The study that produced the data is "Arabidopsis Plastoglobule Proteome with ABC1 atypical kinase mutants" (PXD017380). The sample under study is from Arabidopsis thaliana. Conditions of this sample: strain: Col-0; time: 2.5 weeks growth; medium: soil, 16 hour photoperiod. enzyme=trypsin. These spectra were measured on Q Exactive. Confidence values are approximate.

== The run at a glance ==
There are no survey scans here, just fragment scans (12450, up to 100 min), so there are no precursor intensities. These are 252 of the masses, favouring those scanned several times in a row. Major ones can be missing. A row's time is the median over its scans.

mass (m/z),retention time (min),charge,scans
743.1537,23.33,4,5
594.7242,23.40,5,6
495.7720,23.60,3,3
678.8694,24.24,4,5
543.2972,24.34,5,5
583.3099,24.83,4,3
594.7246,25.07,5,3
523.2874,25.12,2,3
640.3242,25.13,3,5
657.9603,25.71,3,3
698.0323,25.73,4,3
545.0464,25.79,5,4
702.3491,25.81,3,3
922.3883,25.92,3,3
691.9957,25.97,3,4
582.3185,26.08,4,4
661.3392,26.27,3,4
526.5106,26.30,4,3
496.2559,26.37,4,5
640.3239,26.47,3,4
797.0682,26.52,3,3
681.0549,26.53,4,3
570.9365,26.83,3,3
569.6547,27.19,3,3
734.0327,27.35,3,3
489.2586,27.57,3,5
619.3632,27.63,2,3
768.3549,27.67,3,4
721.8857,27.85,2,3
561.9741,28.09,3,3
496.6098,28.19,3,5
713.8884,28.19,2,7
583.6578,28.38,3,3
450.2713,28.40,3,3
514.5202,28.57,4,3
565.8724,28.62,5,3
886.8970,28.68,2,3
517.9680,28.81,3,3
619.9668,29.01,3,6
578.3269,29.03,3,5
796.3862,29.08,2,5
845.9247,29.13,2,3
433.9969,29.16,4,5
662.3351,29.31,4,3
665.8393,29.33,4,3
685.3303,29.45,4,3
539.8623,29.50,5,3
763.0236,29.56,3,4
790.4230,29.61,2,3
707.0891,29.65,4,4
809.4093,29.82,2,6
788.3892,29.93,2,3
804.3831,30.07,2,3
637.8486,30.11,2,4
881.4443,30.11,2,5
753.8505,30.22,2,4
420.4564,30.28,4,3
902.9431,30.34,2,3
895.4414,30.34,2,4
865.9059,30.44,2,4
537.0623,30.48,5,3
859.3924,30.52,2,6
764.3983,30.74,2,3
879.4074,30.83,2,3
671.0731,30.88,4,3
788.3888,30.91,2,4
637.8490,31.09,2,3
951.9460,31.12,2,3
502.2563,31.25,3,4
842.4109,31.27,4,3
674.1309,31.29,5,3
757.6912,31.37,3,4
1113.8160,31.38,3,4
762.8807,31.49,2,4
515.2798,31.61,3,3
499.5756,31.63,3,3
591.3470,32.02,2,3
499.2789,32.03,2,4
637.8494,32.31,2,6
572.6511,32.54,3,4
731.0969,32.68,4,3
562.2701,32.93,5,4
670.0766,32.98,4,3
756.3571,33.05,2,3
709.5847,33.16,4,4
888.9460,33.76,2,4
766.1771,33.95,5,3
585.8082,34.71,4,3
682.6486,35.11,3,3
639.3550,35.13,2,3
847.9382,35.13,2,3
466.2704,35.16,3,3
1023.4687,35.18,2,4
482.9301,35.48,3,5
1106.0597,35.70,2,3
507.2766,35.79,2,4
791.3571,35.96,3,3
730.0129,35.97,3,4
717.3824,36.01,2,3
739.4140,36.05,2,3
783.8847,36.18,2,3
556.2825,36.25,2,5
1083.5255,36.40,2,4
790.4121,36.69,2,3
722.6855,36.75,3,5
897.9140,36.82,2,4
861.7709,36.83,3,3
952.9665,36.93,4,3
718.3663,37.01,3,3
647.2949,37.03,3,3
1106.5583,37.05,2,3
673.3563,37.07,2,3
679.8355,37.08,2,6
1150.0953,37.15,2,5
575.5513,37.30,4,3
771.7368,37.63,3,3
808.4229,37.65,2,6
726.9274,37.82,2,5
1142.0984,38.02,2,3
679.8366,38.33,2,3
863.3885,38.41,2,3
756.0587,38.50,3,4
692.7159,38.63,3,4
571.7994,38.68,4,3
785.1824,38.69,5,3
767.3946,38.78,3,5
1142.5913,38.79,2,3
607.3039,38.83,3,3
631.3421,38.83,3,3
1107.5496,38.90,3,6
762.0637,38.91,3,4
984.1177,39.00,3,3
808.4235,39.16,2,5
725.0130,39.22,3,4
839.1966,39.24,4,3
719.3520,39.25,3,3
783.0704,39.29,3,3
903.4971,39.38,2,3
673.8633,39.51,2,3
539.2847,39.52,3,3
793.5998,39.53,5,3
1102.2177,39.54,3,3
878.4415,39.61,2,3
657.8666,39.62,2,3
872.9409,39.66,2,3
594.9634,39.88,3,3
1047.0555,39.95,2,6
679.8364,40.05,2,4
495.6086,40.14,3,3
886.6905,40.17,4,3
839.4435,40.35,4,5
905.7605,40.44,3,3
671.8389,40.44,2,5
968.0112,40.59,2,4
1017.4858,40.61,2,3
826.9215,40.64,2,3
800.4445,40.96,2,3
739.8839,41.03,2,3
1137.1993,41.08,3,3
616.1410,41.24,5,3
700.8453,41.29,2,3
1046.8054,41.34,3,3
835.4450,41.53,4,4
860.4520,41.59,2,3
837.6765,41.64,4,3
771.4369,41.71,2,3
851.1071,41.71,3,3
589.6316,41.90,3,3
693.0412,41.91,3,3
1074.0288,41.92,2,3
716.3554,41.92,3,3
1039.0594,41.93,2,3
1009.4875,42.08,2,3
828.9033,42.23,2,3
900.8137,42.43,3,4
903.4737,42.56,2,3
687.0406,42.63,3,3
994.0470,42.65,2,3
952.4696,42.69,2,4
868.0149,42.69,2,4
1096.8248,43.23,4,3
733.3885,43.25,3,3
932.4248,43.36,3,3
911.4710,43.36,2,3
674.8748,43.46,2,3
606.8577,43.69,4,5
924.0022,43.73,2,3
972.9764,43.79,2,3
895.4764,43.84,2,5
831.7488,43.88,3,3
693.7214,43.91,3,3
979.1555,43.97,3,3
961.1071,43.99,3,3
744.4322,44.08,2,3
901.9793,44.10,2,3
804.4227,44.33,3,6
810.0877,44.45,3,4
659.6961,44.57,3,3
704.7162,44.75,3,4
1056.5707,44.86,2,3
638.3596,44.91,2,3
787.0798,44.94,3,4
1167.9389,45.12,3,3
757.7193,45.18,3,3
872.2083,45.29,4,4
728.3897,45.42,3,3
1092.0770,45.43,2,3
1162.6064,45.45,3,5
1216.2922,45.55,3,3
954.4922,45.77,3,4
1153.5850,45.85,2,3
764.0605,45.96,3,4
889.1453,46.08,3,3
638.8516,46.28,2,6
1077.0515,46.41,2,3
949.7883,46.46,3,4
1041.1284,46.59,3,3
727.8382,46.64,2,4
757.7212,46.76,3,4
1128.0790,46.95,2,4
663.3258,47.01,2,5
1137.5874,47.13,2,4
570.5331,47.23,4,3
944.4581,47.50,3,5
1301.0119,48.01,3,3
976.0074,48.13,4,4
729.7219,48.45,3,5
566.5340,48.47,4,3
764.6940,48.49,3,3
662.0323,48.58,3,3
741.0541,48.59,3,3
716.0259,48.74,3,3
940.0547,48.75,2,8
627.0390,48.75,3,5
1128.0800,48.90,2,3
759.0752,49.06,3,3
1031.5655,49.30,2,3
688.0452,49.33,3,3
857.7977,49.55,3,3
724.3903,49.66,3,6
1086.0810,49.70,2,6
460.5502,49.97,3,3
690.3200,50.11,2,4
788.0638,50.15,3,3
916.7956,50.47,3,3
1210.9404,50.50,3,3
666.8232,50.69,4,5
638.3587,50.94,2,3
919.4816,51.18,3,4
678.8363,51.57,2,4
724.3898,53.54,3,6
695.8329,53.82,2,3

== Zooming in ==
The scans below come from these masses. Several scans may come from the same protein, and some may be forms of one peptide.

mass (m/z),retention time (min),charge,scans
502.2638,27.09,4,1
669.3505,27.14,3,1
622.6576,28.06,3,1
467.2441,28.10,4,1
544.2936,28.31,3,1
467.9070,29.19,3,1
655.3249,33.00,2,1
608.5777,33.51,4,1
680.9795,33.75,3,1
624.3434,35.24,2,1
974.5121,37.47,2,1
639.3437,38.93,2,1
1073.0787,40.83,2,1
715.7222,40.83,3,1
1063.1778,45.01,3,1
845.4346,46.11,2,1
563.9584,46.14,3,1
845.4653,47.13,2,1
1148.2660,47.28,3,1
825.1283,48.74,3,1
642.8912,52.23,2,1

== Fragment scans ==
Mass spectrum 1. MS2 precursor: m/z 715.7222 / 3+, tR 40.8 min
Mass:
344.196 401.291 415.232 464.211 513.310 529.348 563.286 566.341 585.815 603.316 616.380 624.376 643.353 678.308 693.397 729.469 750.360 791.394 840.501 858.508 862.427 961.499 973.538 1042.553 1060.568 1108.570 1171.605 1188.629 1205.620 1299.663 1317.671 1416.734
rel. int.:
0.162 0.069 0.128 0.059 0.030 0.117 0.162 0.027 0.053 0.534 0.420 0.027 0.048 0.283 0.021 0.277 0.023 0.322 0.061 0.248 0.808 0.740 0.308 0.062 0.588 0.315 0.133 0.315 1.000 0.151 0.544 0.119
Peptide matches: {"AVLVGTTSVEQSDELSQLLR": "very strong"}
Fragment assignments: 401.291 is y3 | 529.348 is y4 | 585.815 is y10-H2O^2 | 616.380 is y5 | 624.376 is b7-H2O | 729.469 is y6 | 840.501 is y7-H2O | 858.508 is y7 | 973.538 is y8 | 1042.553 is y9-H2O | 1060.568 is y9 | 1171.605 is y10-NH3 | 1188.629 is y10 | 1299.663 is y11-H2O | 1317.671 is y11 | 1416.734 is y12
Probably mixed in: LIPFVALDVSSDR/2 at m/z 716.40, with 464.211 is y4 | 678.308 is y6 | 791.394 is y7 | 862.427 is y8 | 961.499 is y9 | 1108.570 is y10 | 1205.620 is y11

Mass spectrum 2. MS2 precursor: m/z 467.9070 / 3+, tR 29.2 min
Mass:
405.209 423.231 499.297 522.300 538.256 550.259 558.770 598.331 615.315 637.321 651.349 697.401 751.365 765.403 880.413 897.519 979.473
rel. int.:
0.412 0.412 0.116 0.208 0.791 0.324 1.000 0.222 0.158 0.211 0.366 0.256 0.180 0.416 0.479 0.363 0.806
Peptide matches: {"ATIHVENVDEFK": "very strong"}
Fragment assignments: 405.209 is y3-H2O | 423.231 is b4 | 522.300 is b5 | 538.256 is y4 | 550.259 is y9-NH3^2 | 558.770 is y9^2 | 615.315 is y10^2 | 637.321 is y5 | 651.349 is b6 | 751.365 is y6 | 765.403 is b7 | 880.413 is y7 | 979.473 is b9

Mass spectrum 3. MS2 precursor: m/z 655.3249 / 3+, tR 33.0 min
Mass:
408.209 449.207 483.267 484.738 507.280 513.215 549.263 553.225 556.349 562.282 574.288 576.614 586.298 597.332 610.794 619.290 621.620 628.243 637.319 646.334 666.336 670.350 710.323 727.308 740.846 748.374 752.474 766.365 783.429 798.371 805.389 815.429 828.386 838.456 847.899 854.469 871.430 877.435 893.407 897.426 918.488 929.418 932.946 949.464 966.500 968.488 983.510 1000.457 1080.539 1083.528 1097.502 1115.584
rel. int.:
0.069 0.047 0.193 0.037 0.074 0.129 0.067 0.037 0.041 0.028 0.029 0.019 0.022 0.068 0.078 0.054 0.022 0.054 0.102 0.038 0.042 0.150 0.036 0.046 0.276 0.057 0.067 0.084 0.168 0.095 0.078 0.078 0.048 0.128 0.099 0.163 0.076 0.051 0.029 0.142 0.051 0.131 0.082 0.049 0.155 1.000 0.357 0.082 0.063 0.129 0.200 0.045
Peptide matches: {"VAVVDPYHDPPSTFTYR": "very strong"}
Fragment assignments: 484.738 is y8^2 | 586.298 is y4 | 610.794 is y10^2 | 740.846 is y12^2 | 798.371 is y13^2 | 847.899 is y14^2 | 871.430 is y7 | 897.426 is y15^2 | 932.946 is y16^2 | 968.488 is y8 | 1083.528 is y9

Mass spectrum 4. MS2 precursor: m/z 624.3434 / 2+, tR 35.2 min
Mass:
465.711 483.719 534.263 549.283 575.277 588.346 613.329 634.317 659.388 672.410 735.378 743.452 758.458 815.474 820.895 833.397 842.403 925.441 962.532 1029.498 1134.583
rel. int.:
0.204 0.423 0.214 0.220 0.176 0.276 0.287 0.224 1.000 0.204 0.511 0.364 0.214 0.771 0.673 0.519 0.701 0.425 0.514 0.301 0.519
Peptide matches: {"LGDFGVAAQLTR": "very strong"}
Fragment assignments: 588.346 is y5 | 659.388 is y6 | 758.458 is y7 | 815.474 is y8 | 842.403 is b9-NH3 | 962.532 is y9 | 1134.583 is y11

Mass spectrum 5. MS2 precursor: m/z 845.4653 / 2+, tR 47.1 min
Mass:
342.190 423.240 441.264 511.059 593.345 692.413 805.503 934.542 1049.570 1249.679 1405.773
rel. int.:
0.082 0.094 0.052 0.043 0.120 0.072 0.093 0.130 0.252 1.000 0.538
Peptide matches: {"GVQGVSLDELVGIFTR": "very strong"}
Fragment assignments: 423.240 is y3 | 593.345 is y5 | 692.413 is y6 | 805.503 is y7 | 934.542 is y8 | 1049.570 is y9 | 1249.679 is y11 | 1405.773 is y13

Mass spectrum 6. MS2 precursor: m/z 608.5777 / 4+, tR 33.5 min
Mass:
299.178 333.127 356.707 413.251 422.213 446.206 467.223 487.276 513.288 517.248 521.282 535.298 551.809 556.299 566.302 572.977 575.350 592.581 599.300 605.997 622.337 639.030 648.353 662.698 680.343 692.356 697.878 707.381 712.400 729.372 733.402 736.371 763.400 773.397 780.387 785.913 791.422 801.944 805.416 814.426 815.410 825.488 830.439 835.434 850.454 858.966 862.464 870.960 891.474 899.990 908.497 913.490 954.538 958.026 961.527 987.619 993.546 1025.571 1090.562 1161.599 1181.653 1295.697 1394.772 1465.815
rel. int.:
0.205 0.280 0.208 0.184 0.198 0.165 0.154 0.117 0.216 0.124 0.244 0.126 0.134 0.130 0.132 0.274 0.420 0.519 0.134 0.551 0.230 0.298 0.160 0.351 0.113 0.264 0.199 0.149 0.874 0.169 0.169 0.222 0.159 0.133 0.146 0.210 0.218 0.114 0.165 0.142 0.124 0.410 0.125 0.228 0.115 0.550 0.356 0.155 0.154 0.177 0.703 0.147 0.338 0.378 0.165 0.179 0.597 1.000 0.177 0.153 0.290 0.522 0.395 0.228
Peptide matches: {"M(ox)ANLAVVGGHAVNGVAEIHSEIVK": "very strong"}
Fragment assignments: 333.127 is b3 | 356.707 is y6^2 | 413.251 is y7^2 | 446.206 is b4 | 513.288 is y9^2 | 517.248 is b5 | 572.977 is y17^3 | 575.350 is y5 | 592.581 is prec-CH4SO^4 | 599.300 is b6-NH3 | 605.997 is y18^3 | 639.030 is y19^3 | 648.353 is y12^2 | 662.698 is y20^3 | 697.878 is y13^2 | 712.400 is y6 | 729.372 is b22^3 | 733.402 is y14^2 | 801.944 is y15^2 | 825.488 is y7 | 830.439 is y16^2 | 850.454 is y17-NH3^2 | 858.966 is y17^2 | 899.990 is y18-NH3^2 | 908.497 is y18^2 | 954.538 is y8 | 958.026 is y19^2 | 993.546 is y20^2 | 1025.571 is y9 | 1181.653 is y11 | 1295.697 is y12 | 1394.772 is y13 | 1465.815 is y14

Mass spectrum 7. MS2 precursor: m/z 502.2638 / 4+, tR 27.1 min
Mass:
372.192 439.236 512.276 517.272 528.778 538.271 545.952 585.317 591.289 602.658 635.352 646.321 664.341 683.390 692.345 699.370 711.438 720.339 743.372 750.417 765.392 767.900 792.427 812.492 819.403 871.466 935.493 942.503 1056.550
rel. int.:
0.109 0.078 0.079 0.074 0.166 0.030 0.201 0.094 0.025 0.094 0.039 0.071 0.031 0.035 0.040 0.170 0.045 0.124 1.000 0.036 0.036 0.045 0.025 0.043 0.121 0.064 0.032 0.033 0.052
Peptide matches: {"EAGITHEVLNAKPENVER": "very strong"}
Fragment assignments: 372.192 is y6^2 | 512.276 is y13^3 | 517.272 is y4 | 528.778 is y9^2 | 545.952 is y14^3 | 585.317 is y10^2 | 591.289 is b6-H2O | 602.658 is y16^3 | 646.321 is y5 | 699.370 is y12^2 | 720.339 is b7-H2O | 743.372 is y6 | 767.900 is y13^2 | 819.403 is b8-H2O | 871.466 is y7 | 942.503 is y8 | 1056.550 is y9

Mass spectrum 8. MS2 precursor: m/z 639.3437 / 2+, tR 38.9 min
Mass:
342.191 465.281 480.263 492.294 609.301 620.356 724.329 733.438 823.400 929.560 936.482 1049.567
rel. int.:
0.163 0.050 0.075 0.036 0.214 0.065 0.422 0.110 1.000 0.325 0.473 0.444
Peptide matches: {"EVLIVDEFTGR": "very strong"}
Fragment assignments: 480.263 is y4 | 609.301 is y5 | 724.329 is y6 | 823.400 is y7 | 936.482 is y8 | 1049.567 is y9

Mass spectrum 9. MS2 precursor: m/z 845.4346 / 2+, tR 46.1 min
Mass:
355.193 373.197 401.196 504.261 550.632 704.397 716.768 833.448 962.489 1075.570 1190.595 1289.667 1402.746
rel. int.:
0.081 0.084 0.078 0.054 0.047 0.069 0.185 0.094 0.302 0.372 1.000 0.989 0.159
Peptide matches: {"ESAIVDLEETVESLR": "very strong"}
Fragment assignments: 704.397 is y6 | 833.448 is y7 | 962.489 is y8 | 1075.570 is y9 | 1190.595 is y10 | 1289.667 is y11 | 1402.746 is y12

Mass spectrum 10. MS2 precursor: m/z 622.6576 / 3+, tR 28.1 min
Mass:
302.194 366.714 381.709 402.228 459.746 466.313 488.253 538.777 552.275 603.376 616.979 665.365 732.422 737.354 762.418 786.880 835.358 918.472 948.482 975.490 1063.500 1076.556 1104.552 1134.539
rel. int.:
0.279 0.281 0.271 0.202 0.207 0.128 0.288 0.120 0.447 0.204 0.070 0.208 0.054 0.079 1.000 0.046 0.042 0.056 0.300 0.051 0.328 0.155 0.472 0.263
Peptide matches: {"IRPVHEADGEPLFETR": "very strong"}
Fragment assignments: 302.194 is b5^2 | 366.714 is b6^2 | 381.709 is y6^2 | 402.228 is b7^2 | 459.746 is b8^2 | 466.313 is b4 | 488.253 is b9^2 | 552.275 is y4 | 603.376 is b5 | 616.979 is prec-NH3^3 | 665.365 is y5 | 732.422 is b6 | 762.418 is y6 | 786.880 is b14-H2O^2 | 918.472 is b8 | 948.482 is y8 | 975.490 is b9 | 1063.500 is y9 | 1076.556 is a10 | 1104.552 is b10 | 1134.539 is y10

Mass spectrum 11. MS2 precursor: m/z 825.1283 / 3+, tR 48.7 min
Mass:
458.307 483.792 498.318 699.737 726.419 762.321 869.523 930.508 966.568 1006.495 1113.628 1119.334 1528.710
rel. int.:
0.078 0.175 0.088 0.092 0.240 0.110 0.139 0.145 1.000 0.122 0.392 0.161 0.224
Peptide matches: {"LTAEYSDLLLQIFPPNVEILGK": "weak"}
Fragment assignments: 483.792 is y9^2 | 762.321 is b7-H2O | 869.523 is y8 | 966.568 is y9 | 1006.495 is b9 | 1113.628 is y10

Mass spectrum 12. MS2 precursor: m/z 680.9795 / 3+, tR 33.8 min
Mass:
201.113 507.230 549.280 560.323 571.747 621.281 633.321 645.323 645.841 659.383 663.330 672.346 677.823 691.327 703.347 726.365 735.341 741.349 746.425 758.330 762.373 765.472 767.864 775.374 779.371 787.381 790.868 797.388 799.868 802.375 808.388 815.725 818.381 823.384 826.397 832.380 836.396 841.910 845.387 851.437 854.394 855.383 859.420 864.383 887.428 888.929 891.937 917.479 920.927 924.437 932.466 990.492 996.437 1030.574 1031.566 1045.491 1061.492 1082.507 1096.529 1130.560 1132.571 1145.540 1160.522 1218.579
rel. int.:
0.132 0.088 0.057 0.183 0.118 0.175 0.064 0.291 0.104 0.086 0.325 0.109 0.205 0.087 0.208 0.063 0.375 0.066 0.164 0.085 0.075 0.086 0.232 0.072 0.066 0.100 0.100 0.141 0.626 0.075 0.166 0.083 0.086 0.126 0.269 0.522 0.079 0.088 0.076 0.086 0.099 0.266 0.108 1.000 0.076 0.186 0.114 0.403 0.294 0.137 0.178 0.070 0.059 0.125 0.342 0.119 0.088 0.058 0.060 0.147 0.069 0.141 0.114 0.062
Peptide matches: {"EAIEEDLVEGYREM(ox)DAR": "very strong"}
Fragment assignments: 507.230 is y8^2 | 571.747 is y9^2 | 621.281 is y10^2 | 677.823 is y11^2 | 735.341 is y12^2 | 767.864 is y13-CH4SO^2 | 790.868 is y13-H2O^2 | 799.868 is y13^2 | 832.380 is y14-CH4SO^2 | 855.383 is y14-H2O^2 | 864.383 is y14^2 | 888.929 is y15-CH4SO^2 | 920.927 is y15^2 | 996.437 is y8-NH3

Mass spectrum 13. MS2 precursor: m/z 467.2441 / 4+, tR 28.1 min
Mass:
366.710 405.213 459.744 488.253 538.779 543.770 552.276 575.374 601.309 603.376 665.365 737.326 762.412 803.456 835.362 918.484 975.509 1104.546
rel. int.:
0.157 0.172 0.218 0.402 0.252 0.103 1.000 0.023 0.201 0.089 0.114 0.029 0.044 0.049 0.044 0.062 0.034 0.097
The same neutral mass as scan 10, at another charge and at about the same time. Shared peaks include scan 10's b8, b8^2, b9, b9^2, b10, y4, y5 and y6.
Peptide matches: {"IRPVHEADGEPLFETR": "very strong"}
Fragment assignments: 366.710 is b6^2 | 405.213 is y3 | 459.744 is b8^2 | 488.253 is b9^2 | 543.770 is b10-H2O^2 | 552.276 is y4 | 601.309 is b11^2 | 603.376 is b5 | 665.365 is y5 | 762.412 is y6 | 803.456 is b7 | 918.484 is b8 | 975.509 is b9 | 1104.546 is b10

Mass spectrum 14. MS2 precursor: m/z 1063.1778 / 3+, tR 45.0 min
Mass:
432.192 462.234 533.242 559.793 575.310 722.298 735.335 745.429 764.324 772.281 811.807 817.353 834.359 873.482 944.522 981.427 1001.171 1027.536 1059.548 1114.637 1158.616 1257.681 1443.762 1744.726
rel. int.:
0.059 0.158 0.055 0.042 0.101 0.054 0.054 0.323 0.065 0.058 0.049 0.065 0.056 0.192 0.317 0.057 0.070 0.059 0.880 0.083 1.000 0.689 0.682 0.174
Peptide matches: {"M(ox)LGNTETAFDSAQSQFWVVDAQGLITEGR": "strong"}
Fragment assignments: 432.192 is b4 | 462.234 is y4 | 533.242 is b5 | 575.310 is y5 | 745.429 is y7 | 817.353 is b8-NH3 | 834.359 is b8 | 873.482 is y8 | 944.522 is y9 | 981.427 is b9 | 1059.548 is y10 | 1158.616 is y11 | 1257.681 is y12 | 1443.762 is y13 | 1744.726 is b16

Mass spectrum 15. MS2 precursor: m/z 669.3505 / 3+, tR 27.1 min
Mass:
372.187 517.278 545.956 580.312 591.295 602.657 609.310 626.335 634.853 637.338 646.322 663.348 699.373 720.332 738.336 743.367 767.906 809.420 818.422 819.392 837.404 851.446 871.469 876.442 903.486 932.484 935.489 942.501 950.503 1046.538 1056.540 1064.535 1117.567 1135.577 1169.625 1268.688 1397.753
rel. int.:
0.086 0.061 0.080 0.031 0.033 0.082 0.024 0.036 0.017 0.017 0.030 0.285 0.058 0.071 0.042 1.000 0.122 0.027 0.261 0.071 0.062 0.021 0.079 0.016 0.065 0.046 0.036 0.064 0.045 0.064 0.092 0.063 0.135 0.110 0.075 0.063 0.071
The same neutral mass as scan 7, at another charge and at about the same time. Recurring here: that scan's y6, y6^2, y7, y8, y9, y12^2, y13^2 and y16^3.
Peptide matches: {"EAGITHEVLNAKPENVER": "very strong"}
Fragment assignments: 372.187 is y6^2 | 517.278 is y4 | 591.295 is b6-H2O | 602.657 is y16^3 | 609.310 is b6 | 626.335 is y11-NH3^2 | 634.853 is y11^2 | 646.322 is y5 | 663.348 is prec-H2O^3 | 699.373 is y12^2 | 720.332 is b7-H2O | 738.336 is b7 | 743.367 is y6 | 767.906 is y13^2 | 809.420 is y14-H2O^2 | 818.422 is y14^2 | 819.392 is b8-H2O | 837.404 is b8 | 871.469 is y7 | 903.486 is y16^2 | 932.484 is b9-H2O | 942.501 is y8 | 950.503 is b9 | 1046.538 is b10-H2O | 1056.540 is y9 | 1064.535 is b10 | 1117.567 is b11-H2O | 1135.577 is b11 | 1169.625 is y10 | 1268.688 is y11 | 1397.753 is y12

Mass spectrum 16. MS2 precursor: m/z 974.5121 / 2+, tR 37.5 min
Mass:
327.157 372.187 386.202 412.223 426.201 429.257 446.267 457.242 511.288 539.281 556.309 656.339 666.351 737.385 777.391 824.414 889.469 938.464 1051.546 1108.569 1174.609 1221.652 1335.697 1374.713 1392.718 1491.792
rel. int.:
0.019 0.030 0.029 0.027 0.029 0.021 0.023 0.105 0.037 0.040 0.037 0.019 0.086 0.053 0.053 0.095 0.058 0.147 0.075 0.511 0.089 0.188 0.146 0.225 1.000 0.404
Peptide matches: {"ALSNAVGNLGLNSAYGDALK": "very strong"}
Fragment assignments: 372.187 is internal SNAV | 386.202 is b4 | 446.267 is y4 | 457.242 is b5 | 539.281 is b6-NH3 | 556.309 is b6 | 666.351 is y6 | 737.385 is y7 | 824.414 is y8 | 938.464 is y9 | 1051.546 is y10 | 1108.569 is y11 | 1221.652 is y12 | 1335.697 is y13 | 1374.713 is y14-H2O | 1392.718 is y14 | 1491.792 is y15

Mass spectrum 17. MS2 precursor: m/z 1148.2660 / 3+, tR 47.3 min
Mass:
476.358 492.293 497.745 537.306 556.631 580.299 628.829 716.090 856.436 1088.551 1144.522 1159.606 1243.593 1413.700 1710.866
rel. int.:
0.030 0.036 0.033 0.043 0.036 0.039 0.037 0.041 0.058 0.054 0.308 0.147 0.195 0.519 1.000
Peptide matches: {"VLINNIEEYAPIVYTPTVGLVC(cam)QNYSGLFR": "strong"}
Fragment assignments: 492.293 is y4 | 537.306 is b5-NH3 | 856.436 is y7 | 1088.551 is b9 | 1144.522 is y9 | 1159.606 is b10 | 1243.593 is y10 | 1413.700 is y12 | 1710.866 is y15

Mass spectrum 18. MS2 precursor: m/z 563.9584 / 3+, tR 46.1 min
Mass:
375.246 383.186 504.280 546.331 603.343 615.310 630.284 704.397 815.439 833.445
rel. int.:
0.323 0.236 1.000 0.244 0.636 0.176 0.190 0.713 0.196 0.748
Peptide matches: {"ESAIVDLEETVESLR": "strong"}
Fragment assignments: 383.186 is b4-H2O | 504.280 is y4 | 603.343 is y5 | 615.310 is b6 | 704.397 is y6 | 815.439 is y7-H2O | 833.445 is y7

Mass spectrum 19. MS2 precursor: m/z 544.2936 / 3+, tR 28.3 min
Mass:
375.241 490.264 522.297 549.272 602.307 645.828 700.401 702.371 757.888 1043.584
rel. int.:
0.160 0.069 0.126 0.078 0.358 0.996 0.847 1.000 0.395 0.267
Peptide matches: {"VQISC(cam)GGTKPIDLSR": "very strong"}
Fragment assignments: 490.264 is y4 | 522.297 is y10^2 | 602.307 is y11^2 | 645.828 is y12^2 | 700.401 is y6 | 702.371 is y13^2 | 757.888 is y14-NH3^2 | 1043.584 is y10

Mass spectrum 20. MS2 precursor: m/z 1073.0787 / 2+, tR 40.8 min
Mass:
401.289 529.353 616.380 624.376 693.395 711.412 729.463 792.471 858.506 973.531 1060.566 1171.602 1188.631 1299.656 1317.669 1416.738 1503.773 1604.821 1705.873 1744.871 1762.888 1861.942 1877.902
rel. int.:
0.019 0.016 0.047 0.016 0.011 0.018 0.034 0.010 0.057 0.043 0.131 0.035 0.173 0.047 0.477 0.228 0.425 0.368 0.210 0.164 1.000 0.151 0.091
Same neutral mass as scan 1, at another charge and at about the same time. Shared peaks include scan 1's y5, y6, y7, y8, y9, y10, y11 and y12.
Peptide matches: {"AVLVGTTSVEQSDELSQLLR": "very strong"}
Fragment assignments: 401.289 is y3 | 529.353 is y4 | 616.380 is y5 | 624.376 is b7-H2O | 711.412 is b8-H2O | 729.463 is y6 | 858.506 is y7 | 973.531 is y8 | 1060.566 is y9 | 1171.602 is y10-NH3 | 1188.631 is y10 | 1299.656 is y11-H2O | 1317.669 is y11 | 1416.738 is y12 | 1503.773 is y13 | 1604.821 is y14 | 1705.873 is y15 | 1744.871 is b17 | 1762.888 is y16 | 1861.942 is y17

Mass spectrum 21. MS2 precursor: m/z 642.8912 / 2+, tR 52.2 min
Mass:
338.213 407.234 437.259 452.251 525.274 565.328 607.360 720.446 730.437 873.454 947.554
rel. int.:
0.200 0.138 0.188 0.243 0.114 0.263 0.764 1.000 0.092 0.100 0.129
Peptide matches: {"(pyro)-QLLNILGIVYR": "very strong"}
Fragment assignments: 338.213 is b3 | 437.259 is y3 | 452.251 is b4 | 565.328 is b5 | 607.360 is y5 | 720.446 is y6 | 947.554 is y8

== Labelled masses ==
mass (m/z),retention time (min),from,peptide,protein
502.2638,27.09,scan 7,EAGITHEVLNAKPENVER,SECA1
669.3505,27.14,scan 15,EAGITHEVLNAKPENVER,SECA1
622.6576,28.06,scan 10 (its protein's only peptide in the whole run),IRPVHEADGEPLFETR,CSLE1 (rests on one peptide)
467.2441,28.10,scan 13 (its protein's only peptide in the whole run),IRPVHEADGEPLFETR,CSLE1 (rests on one peptide)
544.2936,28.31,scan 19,VQISC(cam)GGTKPIDLSR,BGAL6
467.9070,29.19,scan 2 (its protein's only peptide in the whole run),ATIHVENVDEFK,GAUT1 (rests on one peptide)
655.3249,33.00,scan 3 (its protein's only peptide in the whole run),VAVVDPYHDPPSTFTYR,AAE16 (rests on one peptide)
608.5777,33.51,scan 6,M(ox)ANLAVVGGHAVNGVAEIHSEIVK,PHS1
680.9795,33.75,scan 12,EAIEEDLVEGYREM(ox)DAR,NAD-ME1
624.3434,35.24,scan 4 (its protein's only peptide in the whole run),LGDFGVAAQLTR,SIK1 (rests on one peptide)
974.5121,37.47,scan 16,ALSNAVGNLGLNSAYGDALK,PHS1
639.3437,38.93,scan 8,EVLIVDEFTGR,SECA1
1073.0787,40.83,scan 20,AVLVGTTSVEQSDELSQLLR,SECA1
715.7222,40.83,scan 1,AVLVGTTSVEQSDELSQLLR,SECA1
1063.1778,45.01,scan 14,M(ox)LGNTETAFDSAQSQFWVVDAQGLITEGR,NAD-ME1
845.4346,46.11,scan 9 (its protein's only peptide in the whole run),ESAIVDLEETVESLR,NAB domain-containing protein (A0A5S9WRX0) (rests on one peptide)
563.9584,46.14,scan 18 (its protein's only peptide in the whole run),ESAIVDLEETVESLR,NAB domain-containing protein (A0A5S9WRX0) (rests on one peptide)
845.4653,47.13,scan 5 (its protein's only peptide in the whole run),GVQGVSLDELVGIFTR,TGD2 (rests on one peptide)
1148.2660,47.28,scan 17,VLINNIEEYAPIVYTPTVGLVC(cam)QNYSGLFR,NAD-ME1
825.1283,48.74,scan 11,LTAEYSDLLLQIFPPNVEILGK (uncertain),"GWD3, if the peptide is right"
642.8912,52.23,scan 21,(pyro)-QLLNILGIVYR,PHS1

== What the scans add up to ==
- Scans 1, 7, 8, 15 and 20: 3 peptides of Protein translocase subunit SECA1, chloroplastic (SECA1, Q9SYI0). These scans cover residues 387-397 and 506-543 of its 1022 residues.
- Scans 6, 16 and 21: 3 peptides of Alpha-glucan phosphorylase 1 (PHS1, Q9LIB2). These scans cover residues 163-182, 564-587 and 700-710 of its 962 residues.
- Scans 12, 14 and 17: 3 peptides of NAD-dependent malic enzyme 1, mitochondrial (NAD-ME1, Q9SIU0). These scans cover residues 130-159, 363-391 and 576-592 of its 623 residues.